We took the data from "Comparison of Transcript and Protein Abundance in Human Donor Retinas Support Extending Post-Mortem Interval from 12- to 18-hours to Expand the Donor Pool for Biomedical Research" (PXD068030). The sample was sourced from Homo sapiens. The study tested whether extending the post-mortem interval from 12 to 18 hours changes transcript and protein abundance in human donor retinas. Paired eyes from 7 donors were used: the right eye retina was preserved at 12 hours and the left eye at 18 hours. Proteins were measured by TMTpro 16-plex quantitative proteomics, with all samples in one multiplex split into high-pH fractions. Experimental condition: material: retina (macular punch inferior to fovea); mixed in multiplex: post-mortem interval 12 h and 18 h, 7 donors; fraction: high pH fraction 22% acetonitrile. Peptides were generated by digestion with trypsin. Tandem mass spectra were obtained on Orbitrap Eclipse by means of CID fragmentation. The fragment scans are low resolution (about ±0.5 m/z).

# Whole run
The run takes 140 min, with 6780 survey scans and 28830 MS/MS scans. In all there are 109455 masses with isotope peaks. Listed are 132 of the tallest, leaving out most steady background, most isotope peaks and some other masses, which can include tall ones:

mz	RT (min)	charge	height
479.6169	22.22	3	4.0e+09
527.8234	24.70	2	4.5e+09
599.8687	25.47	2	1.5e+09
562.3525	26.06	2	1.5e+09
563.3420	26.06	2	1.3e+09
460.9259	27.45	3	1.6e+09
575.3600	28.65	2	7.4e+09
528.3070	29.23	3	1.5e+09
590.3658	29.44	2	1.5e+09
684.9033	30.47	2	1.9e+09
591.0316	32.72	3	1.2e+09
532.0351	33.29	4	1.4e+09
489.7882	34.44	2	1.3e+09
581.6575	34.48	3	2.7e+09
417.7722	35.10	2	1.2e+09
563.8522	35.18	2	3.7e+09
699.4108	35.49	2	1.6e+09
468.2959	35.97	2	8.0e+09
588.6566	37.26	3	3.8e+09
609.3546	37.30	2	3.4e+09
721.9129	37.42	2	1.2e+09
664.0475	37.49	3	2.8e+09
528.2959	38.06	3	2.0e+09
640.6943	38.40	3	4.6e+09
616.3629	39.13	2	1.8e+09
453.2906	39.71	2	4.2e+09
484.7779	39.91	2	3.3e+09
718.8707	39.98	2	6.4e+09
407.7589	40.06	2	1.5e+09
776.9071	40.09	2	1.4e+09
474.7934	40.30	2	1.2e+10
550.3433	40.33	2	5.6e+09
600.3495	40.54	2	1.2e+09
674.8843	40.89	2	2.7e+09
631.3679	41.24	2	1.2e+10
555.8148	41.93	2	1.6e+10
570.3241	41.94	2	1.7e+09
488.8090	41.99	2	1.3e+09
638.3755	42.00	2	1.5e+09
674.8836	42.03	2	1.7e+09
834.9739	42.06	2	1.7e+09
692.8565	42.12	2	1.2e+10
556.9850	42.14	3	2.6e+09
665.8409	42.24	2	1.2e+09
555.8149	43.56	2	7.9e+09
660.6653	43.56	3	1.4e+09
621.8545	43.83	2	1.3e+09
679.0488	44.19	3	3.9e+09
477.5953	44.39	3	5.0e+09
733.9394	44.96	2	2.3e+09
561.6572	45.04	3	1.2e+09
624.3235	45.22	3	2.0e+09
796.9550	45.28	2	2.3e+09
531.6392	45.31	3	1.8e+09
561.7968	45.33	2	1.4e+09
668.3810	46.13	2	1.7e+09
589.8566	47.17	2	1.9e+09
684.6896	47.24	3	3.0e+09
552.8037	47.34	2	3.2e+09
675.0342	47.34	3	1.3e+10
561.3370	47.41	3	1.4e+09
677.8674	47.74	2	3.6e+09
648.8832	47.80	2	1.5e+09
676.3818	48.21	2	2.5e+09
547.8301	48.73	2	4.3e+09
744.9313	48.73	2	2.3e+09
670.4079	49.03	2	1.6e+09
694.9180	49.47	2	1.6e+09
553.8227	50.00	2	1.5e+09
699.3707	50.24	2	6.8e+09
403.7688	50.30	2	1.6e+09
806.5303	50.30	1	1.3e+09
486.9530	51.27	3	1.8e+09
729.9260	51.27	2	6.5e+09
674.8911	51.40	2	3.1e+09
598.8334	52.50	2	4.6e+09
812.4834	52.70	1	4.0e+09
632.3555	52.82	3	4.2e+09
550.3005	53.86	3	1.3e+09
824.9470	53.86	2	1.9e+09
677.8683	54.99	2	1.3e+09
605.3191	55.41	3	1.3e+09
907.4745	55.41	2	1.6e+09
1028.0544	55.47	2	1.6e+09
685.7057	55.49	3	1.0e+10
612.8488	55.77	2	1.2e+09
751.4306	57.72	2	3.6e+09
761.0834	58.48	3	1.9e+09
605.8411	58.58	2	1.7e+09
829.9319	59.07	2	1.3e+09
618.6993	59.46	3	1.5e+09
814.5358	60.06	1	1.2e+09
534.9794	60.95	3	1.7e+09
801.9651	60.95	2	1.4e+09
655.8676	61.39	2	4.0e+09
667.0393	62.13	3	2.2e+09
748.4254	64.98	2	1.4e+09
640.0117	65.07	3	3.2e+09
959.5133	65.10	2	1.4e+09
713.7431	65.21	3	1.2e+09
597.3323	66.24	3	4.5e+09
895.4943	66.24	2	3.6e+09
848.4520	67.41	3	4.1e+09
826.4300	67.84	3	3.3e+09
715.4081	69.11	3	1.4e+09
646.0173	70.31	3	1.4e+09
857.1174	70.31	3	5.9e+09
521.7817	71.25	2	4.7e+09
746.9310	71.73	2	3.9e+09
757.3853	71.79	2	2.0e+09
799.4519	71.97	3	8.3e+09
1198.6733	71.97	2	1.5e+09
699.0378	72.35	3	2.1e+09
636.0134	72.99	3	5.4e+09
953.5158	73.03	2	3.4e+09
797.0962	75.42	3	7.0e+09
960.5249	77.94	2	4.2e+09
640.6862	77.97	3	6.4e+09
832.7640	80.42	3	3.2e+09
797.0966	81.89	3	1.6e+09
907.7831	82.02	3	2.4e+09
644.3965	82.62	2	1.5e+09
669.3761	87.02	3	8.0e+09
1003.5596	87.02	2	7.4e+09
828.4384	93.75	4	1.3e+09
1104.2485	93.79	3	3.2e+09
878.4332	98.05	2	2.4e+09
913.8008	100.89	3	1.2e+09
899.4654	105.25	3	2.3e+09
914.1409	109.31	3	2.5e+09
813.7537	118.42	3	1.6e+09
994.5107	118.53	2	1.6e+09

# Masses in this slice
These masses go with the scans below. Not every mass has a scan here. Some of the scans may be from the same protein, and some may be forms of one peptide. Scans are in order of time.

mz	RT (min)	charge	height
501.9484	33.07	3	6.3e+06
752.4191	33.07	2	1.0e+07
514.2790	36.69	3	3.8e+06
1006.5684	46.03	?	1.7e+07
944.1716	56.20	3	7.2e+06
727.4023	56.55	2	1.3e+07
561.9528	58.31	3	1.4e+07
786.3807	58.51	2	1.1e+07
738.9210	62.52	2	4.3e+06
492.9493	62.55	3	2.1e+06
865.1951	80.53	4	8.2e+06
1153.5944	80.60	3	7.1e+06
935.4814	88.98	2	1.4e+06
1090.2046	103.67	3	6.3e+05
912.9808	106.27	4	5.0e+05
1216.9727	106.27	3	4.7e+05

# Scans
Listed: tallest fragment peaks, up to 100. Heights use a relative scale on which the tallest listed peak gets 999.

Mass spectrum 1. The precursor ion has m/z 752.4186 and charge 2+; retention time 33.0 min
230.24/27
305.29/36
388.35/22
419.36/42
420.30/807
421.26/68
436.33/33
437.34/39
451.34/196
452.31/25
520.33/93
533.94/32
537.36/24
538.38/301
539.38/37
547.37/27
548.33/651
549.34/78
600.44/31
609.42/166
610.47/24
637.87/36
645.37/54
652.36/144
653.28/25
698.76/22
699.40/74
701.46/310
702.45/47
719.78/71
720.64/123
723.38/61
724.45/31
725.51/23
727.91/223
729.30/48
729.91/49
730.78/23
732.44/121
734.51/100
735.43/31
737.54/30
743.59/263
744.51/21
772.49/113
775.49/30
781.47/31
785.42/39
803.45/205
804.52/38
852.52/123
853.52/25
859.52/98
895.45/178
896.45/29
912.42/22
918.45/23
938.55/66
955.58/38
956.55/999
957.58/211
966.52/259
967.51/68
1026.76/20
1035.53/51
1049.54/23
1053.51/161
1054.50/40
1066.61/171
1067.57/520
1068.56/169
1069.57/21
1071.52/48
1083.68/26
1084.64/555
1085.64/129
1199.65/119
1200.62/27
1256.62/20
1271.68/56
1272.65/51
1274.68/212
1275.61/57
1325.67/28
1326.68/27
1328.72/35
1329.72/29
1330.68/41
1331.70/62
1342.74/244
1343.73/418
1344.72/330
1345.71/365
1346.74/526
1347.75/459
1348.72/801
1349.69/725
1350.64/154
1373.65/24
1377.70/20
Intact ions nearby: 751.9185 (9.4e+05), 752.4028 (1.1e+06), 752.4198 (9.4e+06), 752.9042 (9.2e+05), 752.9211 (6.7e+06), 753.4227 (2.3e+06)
Proposed sequence: [TMTpro]-DQPSAYSK[TMTpro]
Estimated confidence: secure, 99%
Source protein: Elongation factor Ts, mitochondrial (TSFM, P43897)
Ions assigned:
451.34	y1
538.38	y2
701.46	y3
772.49	y4
859.52	y5
956.55	y6
1084.64	y7
420.30	b1
548.33	b2
645.37	b3
732.44	b4
803.45	b5
966.52	b6
1053.51	b7
1066.61	y7-H2O
1067.57	y7-NH3
785.42	b5-H2O
1035.53	b7-H2O
775.49	a5
520.33	a2 or y2-H2O
743.59	prec-H2O^2
421.26	b1 M+1
452.31	y1 M+1
539.38	y2 M+1
549.34	b2 M+1
702.45	y3 M+1
804.52	b5 M+1
957.58	y6 M+1
967.51	b6 M+1
1054.50	b7 M+1
1068.56	y7-NH3 M+1
1085.64	y7 M+1

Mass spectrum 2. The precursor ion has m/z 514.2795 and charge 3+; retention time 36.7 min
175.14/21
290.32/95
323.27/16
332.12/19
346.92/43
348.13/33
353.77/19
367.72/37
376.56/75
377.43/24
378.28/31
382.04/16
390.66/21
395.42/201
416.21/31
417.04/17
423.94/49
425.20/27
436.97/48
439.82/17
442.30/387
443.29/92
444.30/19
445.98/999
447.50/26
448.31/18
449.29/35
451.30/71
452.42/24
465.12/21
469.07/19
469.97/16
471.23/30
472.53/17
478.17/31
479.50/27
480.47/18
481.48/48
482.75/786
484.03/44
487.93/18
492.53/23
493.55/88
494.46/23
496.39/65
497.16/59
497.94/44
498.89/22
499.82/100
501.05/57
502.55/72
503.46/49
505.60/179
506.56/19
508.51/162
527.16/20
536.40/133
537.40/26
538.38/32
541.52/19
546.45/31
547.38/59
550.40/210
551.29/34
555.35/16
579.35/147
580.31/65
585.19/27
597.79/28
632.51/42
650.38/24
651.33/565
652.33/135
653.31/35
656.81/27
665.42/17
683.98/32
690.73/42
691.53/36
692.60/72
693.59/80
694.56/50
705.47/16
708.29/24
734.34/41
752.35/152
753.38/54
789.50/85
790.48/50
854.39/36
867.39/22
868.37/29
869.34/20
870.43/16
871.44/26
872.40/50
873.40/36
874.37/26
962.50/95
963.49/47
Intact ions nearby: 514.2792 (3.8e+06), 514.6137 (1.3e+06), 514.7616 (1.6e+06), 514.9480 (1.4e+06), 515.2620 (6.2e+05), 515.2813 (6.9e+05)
Proposed sequence: [TMTpro]-AC[Carbamidomethyl]DTPLHPLGR
Estimated confidence: secure, 99%
Source protein: Alsin (ALS2, Q96Q42)
Ions assigned:
175.14	y1
442.30	y4
579.35	y5
290.32	y5^2
789.50	y7
395.42	y7^2
445.98	y8^2
536.40	b2
651.33	b3
752.35	b4
962.50	b6
550.40	b7^2
734.34	b4-H2O
508.51	prec-H2O^3
443.29	y4 M+1
537.40	b2 M+1
580.31	y5 M+1
652.33	b3 M+1
753.38	b4 M+1
790.48	y7 M+1
963.49	b6 M+1

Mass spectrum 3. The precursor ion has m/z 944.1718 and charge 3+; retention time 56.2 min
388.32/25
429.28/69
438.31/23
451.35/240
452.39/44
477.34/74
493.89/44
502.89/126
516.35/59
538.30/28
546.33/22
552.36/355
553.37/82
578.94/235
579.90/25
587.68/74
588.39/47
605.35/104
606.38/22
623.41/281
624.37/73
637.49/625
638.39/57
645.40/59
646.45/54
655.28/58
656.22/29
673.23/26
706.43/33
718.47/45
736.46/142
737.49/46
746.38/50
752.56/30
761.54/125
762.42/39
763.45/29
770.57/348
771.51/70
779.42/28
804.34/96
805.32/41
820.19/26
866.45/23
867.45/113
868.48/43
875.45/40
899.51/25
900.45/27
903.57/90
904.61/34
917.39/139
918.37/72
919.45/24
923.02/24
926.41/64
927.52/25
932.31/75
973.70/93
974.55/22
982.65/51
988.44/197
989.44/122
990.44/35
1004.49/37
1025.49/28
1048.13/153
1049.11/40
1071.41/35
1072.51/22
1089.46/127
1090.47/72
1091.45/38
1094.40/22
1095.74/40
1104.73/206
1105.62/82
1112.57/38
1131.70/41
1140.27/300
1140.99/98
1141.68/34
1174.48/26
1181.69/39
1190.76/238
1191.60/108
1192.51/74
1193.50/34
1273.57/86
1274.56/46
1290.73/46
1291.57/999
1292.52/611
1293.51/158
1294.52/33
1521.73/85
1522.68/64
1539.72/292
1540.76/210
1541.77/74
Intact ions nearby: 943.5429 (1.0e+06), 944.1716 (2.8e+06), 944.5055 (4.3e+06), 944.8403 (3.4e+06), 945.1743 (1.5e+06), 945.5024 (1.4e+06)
Proposed sequence: [TMTpro]-ATPATEESTVPTTQSSAMLATK[TMTpro]
Estimated confidence: secure, 99%
Source protein: CaM kinase-like vesicle-associated protein (CAMKV, Q8NCB2)
Ions assigned:
451.35	y1
552.36	y2
623.41	y3
736.46	y4
867.45	y5
1025.49	y7
1112.57	y8
1539.72	y12
770.57	y12^2
477.34	b2
645.40	b4
746.38	b5
875.45	b6
1004.49	b7
502.89	b7^2
1291.57	b10
903.57	b15^2
1048.13	b18^2
1104.73	b19^2
1140.27	b20^2
1190.76	b21^2
605.35	y3-H2O
761.54	y12-H2O^2
1273.57	b10-H2O
973.70	b17-H2O^2
452.39	y1 M+1
553.37	y2 M+1
624.37	y3 M+1
737.49	y4 M+1
868.48	y5 M+1
1274.56	b10-H2O M+1
1292.52	b10 M+1
1540.76	y12 M+1

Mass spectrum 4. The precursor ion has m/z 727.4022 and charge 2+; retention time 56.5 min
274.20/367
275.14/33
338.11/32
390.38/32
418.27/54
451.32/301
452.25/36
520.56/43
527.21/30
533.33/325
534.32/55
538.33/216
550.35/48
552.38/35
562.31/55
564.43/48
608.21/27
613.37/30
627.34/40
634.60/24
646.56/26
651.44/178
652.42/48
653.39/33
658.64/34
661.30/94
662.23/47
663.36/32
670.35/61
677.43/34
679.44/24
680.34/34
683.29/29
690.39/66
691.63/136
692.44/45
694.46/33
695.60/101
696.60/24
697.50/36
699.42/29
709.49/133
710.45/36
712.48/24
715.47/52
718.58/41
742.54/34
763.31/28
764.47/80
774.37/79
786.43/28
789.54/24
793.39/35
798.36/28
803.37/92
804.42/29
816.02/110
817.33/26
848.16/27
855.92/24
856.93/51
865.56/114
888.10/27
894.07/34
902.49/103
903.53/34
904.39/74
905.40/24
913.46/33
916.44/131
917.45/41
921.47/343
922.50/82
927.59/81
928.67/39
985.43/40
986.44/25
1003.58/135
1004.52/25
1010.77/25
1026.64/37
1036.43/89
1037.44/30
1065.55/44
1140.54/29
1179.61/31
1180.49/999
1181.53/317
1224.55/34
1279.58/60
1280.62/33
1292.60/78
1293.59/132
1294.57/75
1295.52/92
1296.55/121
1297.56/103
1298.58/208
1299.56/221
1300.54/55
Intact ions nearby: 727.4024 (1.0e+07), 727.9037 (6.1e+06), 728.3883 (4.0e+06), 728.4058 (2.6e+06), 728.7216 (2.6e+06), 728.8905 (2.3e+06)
Proposed sequence: [TMTpro]-LDQLQYDVR
Estimated confidence: secure, 99%
Source protein: Misshapen-like kinase 1 (MINK1, Q8N4C8)
Ions assigned:
274.20	y2
680.34	y5
793.39	y6
921.47	y7
1036.43	y8
418.27	b1
533.33	b2
661.30	b3
774.37	b4
902.49	b5
1065.55	b6
1180.49	b7
1279.58	b8
904.39	y7-NH3
905.40	y7-NH3 M+1
922.50	y7 M+1
1037.44	y8 M+1
1181.53	b7 M+1
1280.62	b8 M+1

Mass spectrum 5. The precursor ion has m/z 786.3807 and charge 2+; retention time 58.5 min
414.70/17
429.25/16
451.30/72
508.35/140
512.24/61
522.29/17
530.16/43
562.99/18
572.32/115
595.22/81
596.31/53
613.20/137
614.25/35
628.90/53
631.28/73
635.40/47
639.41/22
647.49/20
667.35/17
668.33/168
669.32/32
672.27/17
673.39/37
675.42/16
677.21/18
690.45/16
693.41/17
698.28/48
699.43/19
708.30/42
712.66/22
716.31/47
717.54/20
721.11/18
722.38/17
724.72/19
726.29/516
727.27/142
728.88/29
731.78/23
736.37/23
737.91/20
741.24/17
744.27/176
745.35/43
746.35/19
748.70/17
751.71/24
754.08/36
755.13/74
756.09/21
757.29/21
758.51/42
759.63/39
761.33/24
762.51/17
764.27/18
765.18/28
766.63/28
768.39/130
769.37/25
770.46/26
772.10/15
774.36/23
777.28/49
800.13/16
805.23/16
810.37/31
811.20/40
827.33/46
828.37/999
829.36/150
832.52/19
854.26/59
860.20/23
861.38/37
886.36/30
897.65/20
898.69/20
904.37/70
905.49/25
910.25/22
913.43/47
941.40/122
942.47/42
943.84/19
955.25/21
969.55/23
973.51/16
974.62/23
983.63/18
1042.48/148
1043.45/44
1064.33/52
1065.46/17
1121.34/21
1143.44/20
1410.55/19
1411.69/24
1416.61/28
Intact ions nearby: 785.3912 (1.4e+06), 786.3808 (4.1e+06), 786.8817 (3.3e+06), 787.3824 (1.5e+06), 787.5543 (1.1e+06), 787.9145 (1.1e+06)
Proposed sequence: none found

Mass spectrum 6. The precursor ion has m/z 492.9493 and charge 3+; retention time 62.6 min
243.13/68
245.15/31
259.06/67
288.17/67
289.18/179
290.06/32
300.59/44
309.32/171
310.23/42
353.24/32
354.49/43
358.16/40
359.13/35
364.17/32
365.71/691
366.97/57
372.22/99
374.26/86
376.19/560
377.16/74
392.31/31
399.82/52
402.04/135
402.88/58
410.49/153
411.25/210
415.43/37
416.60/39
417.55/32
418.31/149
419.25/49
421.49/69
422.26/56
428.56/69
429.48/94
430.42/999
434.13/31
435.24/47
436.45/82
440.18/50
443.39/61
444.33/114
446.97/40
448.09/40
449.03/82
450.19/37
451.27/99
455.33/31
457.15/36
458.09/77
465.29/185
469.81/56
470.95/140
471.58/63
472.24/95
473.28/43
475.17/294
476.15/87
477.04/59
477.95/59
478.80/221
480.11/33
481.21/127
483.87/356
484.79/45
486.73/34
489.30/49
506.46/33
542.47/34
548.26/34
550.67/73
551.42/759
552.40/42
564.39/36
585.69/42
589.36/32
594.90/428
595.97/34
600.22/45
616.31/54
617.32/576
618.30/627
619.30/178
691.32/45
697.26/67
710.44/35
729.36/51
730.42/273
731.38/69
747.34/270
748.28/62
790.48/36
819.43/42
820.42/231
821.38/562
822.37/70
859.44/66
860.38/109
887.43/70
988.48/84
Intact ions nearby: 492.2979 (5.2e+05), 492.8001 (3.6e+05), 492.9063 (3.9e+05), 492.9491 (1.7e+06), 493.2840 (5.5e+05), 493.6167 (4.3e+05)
Proposed sequence: [TMTpro]-LAQLEELSNR
Estimated confidence: secure, 99%
Source protein: Transient receptor potential cation channel subfamily M member 1 (TRPM1, Q7Z4N2)
Ions assigned:
289.18	y2
376.19	y3
618.30	y5
747.34	y6
374.26	y6^2
860.38	y7
418.31	b1
617.32	b3
730.42	b4
859.44	b5
430.42	b5^2
551.42	b7^2
594.90	b8^2
358.16	y3-H2O
472.24	y4-NH3
589.36	a3
309.32	b3^2 or y5^2
988.48	y8 or b6
377.16	y3 M+1
419.25	b1 M+1
619.30	y5 M+1
731.38	b4 M+1
748.28	y6 M+1

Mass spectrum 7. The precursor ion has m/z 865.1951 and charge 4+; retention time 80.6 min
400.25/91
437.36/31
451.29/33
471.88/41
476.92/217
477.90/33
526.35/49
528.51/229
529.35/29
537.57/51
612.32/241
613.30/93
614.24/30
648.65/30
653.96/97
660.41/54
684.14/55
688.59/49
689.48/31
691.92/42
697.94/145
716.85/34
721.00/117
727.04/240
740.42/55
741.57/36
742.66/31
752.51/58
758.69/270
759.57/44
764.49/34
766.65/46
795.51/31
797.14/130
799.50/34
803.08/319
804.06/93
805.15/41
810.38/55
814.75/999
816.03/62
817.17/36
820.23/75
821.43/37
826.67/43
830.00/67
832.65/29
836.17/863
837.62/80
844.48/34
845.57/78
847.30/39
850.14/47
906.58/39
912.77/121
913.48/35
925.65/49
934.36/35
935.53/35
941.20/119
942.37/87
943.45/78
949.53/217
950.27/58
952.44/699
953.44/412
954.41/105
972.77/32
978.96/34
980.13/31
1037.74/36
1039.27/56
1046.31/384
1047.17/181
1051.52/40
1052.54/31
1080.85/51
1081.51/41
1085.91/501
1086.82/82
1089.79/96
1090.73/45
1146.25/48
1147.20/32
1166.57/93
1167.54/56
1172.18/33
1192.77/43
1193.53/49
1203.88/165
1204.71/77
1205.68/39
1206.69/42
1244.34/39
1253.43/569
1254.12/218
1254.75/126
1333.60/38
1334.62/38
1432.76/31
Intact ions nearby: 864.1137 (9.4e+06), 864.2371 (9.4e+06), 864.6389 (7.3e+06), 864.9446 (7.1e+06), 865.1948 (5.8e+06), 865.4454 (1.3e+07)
Proposed sequence: [TMTpro]-GDLVALSLPAGHGDTDGPISLDVPDGAPDPQR at M+1
Estimated confidence: probable, 90%
Source protein: Transmembrane and coiled-coil domains protein 2 (TMCC2, O75069)
Ions assigned:
400.25	y3
612.32	y5
952.44	y9
476.92	y9^2
1051.52	y10
1166.57	y11
912.77	b16^2
941.20	b17^2
1046.31	b19^2
1089.79	b20^2
1146.25	b21^2
1203.88	b22^2
1253.43	b23^2
613.30	y5 M+1
953.44	y9 M+1
1052.54	y10 M+1
1167.54	y11 M+1

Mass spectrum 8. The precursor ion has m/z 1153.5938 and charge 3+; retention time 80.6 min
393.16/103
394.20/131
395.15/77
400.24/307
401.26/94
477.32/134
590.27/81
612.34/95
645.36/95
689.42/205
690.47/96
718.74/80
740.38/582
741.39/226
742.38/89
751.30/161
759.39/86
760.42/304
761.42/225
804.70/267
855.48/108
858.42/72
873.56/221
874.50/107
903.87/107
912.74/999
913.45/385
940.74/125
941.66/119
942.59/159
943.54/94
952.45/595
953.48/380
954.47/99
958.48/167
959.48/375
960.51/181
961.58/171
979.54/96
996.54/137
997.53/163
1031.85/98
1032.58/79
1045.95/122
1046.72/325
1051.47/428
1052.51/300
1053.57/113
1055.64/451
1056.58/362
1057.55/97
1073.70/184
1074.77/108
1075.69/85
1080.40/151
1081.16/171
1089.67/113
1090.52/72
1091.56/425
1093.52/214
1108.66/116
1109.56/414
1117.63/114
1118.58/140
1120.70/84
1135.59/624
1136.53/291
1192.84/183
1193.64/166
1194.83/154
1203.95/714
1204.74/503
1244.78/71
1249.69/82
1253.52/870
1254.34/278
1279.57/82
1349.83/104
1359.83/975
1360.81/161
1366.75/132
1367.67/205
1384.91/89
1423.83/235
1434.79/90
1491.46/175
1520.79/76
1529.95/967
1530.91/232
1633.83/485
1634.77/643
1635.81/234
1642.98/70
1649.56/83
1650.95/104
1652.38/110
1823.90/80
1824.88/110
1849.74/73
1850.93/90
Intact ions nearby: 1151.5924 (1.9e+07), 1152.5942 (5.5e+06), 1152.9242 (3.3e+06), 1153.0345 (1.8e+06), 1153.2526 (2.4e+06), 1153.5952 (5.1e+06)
Proposed sequence: [TMTpro]-GDLVALSLPAGHGDTDGPISLDVPDGAPDPQR at M+2
Estimated confidence: secure, 99%
Source protein: Transmembrane and coiled-coil domains protein 2 (TMCC2, O75069)
Ions assigned:
400.24	y3
612.34	y5
740.38	y7
952.45	y9
1051.47	y10
1279.57	y12
1366.75	y13
1633.83	y16
1849.74	y18
1108.66	y22^2
1192.84	y24^2
1384.91	y28^2
1032.58	y31^3
477.32	b2
590.27	b3
689.42	b4
760.42	b5
873.56	b6
1073.70	b8
718.74	b12^2
804.70	b14^2
1823.90	b16
912.74	b16^2
1045.95	b19^2
1089.67	b20^2
1203.95	b22^2
1253.52	b23^2
942.59	b7-H2O
1055.64	b8-H2O
401.26	y3 M+1
690.47	b4 M+1
741.39	y7 M+1
874.50	b6 M+1
943.54	b7-H2O M+1
953.48	y9 M+1
1052.51	y10 M+1
1056.58	b8-H2O M+1
1074.77	b8 M+1
1824.88	b16 M+1
1850.93	y18 M+1

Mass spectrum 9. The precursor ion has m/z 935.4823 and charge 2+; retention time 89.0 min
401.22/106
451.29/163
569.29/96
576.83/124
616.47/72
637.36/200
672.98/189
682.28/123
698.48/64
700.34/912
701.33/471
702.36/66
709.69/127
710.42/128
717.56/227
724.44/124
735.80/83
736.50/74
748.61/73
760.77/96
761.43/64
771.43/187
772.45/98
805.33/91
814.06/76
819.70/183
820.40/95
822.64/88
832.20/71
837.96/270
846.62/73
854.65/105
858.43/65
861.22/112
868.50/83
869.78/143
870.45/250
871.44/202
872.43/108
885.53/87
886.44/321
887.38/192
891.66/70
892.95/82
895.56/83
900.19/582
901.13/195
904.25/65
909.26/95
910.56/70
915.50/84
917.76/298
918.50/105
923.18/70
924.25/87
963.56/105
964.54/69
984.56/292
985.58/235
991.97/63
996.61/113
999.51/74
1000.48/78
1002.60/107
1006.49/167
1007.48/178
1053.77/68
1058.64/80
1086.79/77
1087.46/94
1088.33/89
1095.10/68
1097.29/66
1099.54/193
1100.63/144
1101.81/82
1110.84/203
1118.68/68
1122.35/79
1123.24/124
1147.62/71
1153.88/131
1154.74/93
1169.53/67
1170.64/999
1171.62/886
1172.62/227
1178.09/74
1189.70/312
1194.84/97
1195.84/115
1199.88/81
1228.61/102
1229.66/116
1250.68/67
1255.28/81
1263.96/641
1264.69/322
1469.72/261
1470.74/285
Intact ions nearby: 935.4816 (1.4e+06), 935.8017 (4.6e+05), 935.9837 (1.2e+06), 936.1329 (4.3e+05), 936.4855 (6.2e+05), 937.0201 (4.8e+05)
Proposed sequence: [TMTpro]-GQSFFIDAPDSPATL
Estimated confidence: secure, 99%
Source protein: Cytosolic Fe-S cluster assembly factor NUBP1 (NUBP1, P53384)
Ions assigned:
401.22	y4
700.34	y7
771.43	y8
886.44	y9
999.51	y10
724.44	b4
871.44	b5
984.56	b6
1099.54	b7
1170.64	b8
1469.72	b11
1250.68	b9-NH3
701.33	y7 M+1
772.45	y8 M+1
872.43	b5 M+1
887.38	y9 M+1
1100.63	b7 M+1
1171.62	b8 M+1
1470.74	b11 M+1

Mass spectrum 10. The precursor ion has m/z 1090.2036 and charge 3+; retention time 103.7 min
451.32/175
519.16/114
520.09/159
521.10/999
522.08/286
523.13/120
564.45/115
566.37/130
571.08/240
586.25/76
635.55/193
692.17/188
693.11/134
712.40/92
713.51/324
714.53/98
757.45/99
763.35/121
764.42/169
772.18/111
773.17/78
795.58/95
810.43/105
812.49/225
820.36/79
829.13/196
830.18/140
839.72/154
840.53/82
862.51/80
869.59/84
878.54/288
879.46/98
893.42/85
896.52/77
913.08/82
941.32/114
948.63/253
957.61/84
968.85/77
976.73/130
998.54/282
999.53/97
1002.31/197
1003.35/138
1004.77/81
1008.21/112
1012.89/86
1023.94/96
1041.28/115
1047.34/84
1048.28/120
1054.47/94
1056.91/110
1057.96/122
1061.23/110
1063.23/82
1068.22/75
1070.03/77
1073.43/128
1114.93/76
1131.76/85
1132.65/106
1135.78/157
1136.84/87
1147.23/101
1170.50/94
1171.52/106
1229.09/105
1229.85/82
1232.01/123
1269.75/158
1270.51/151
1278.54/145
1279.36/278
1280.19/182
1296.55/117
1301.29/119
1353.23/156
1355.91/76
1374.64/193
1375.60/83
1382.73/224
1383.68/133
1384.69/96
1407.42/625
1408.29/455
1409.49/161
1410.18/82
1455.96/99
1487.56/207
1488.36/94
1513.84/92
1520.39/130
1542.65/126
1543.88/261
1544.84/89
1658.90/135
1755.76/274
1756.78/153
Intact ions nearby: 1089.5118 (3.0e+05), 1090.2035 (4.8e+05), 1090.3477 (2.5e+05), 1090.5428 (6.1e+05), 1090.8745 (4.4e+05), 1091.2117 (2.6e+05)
Proposed sequence: [TMTpro]-ENSEESGEFDDLVSALR[Deamidated]SGEVFDK[TMTpro]
Estimated confidence: probable, 90%
Source protein: Disheveled-associated activator of morphogenesis 1 (DAAM1, Q9Y4D1)
Ions assigned:
451.32	y1
566.37	y2
713.51	y3
812.49	y4
998.54	y6
1355.91	y9
1513.84	y11
764.42	b4
893.42	b5
829.13	b12^2
1755.76	b13
878.54	b13^2
957.61	b15^2
1229.09	b20^2
1278.54	b21^2
1296.55	b9-NH3
869.59	b13-H2O^2
948.63	b15-H2O^2
1269.75	b21-H2O^2
714.53	y3 M+1
999.53	y6 M+1
1756.78	b13 M+1

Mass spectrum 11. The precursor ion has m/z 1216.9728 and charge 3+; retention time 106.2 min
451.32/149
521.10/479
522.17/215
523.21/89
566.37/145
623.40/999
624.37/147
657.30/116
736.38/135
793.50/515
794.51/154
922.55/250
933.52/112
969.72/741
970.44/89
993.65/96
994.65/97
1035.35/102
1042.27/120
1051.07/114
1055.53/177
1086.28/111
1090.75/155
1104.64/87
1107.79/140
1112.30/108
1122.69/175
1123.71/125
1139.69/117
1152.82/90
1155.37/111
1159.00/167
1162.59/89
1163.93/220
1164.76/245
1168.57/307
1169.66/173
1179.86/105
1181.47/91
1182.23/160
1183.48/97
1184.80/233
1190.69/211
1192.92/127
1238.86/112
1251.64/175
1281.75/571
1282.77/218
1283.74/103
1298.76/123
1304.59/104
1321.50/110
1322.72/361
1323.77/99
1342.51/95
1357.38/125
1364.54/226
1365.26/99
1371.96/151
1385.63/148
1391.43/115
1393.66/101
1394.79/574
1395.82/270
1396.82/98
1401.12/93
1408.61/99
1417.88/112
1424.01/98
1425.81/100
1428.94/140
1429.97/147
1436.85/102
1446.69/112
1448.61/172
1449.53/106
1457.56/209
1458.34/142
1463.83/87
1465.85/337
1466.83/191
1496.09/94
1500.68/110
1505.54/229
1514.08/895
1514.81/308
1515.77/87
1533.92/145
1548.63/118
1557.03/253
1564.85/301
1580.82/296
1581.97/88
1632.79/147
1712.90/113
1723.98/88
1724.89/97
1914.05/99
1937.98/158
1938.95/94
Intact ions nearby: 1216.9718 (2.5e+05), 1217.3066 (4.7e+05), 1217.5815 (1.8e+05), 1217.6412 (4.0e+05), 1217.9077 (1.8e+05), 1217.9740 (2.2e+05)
Proposed sequence: [TMTpro]-SSSTTDTALLLADGSNVYLLAEEAEGIGDK[TMTpro]
Estimated confidence: secure, 99%
Source protein: Transmembrane and coiled-coil domains protein 2 (TMCC2, O75069)
Ions assigned:
451.32	y1
623.40	y3
736.38	y4
793.50	y5
922.55	y6
993.65	y7
1122.69	y8
1251.64	y9
1322.72	y10
1035.35	y17^2
1184.80	y20^2
1055.53	b8
1168.57	b9
1281.75	b10
1394.79	b11
1465.85	b12
1580.82	b13
1937.98	b17
969.72	b17^2
1051.07	b18^2
1107.79	b19^2
1428.94	b25^2
1514.08	b27^2
1104.64	y8-H2O
1190.69	b21-H2O^2
566.37	y2 or b3
624.37	y3 M+1
794.51	y5 M+1
1123.71	y8 M+1
1169.66	b9 M+1
1282.77	b10 M+1
1323.77	y10 M+1
1395.82	b11 M+1
1466.83	b12 M+1
1581.97	b13 M+1
1938.95	b17 M+1

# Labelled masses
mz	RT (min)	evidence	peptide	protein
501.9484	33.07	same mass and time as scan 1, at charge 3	[TMTpro]-DQPSAYSK[TMTpro]	TSFM
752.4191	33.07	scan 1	[TMTpro]-DQPSAYSK[TMTpro]	TSFM
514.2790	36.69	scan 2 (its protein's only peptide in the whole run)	[TMTpro]-AC[Carbamidomethyl]DTPLHPLGR	ALS2 (rests on one peptide)
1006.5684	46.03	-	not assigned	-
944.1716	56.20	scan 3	[TMTpro]-ATPATEESTVPTTQSSAMLATK[TMTpro]	CAMKV
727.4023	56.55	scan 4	[TMTpro]-LDQLQYDVR	MINK1
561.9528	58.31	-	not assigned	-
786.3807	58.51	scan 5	not assigned	-
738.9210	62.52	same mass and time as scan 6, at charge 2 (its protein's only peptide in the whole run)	[TMTpro]-LAQLEELSNR	TRPM1 (rests on one peptide)
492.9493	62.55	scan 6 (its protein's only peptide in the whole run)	[TMTpro]-LAQLEELSNR	TRPM1 (rests on one peptide)
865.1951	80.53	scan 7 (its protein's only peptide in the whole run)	[TMTpro]-GDLVALSLPAGHGDTDGPISLDVPDGAPDPQR at M+1	TMCC2 (rests on one peptide)
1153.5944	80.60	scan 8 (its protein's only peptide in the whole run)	[TMTpro]-GDLVALSLPAGHGDTDGPISLDVPDGAPDPQR at M+2	TMCC2 (rests on one peptide)
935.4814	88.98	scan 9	[TMTpro]-GQSFFIDAPDSPATL	NUBP1
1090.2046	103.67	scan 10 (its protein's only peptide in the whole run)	[TMTpro]-ENSEESGEFDDLVSALR[Deamidated]SGEVFDK[TMTpro]	DAAM1 (rests on one peptide)
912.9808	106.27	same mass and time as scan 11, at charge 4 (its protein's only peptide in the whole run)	[TMTpro]-SSSTTDTALLLADGSNVYLLAEEAEGIGDK[TMTpro]	TMCC2 (rests on one peptide)
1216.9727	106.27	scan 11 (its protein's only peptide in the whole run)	[TMTpro]-SSSTTDTALLLADGSNVYLLAEEAEGIGDK[TMTpro]	TMCC2 (rests on one peptide)

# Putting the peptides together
- Scans 7, 8 and 11: 2 peptides of Transmembrane and coiled-coil domains protein 2 (TMCC2, O75069). These scans cover residues 220-249 and 253-284 of its 709 residues.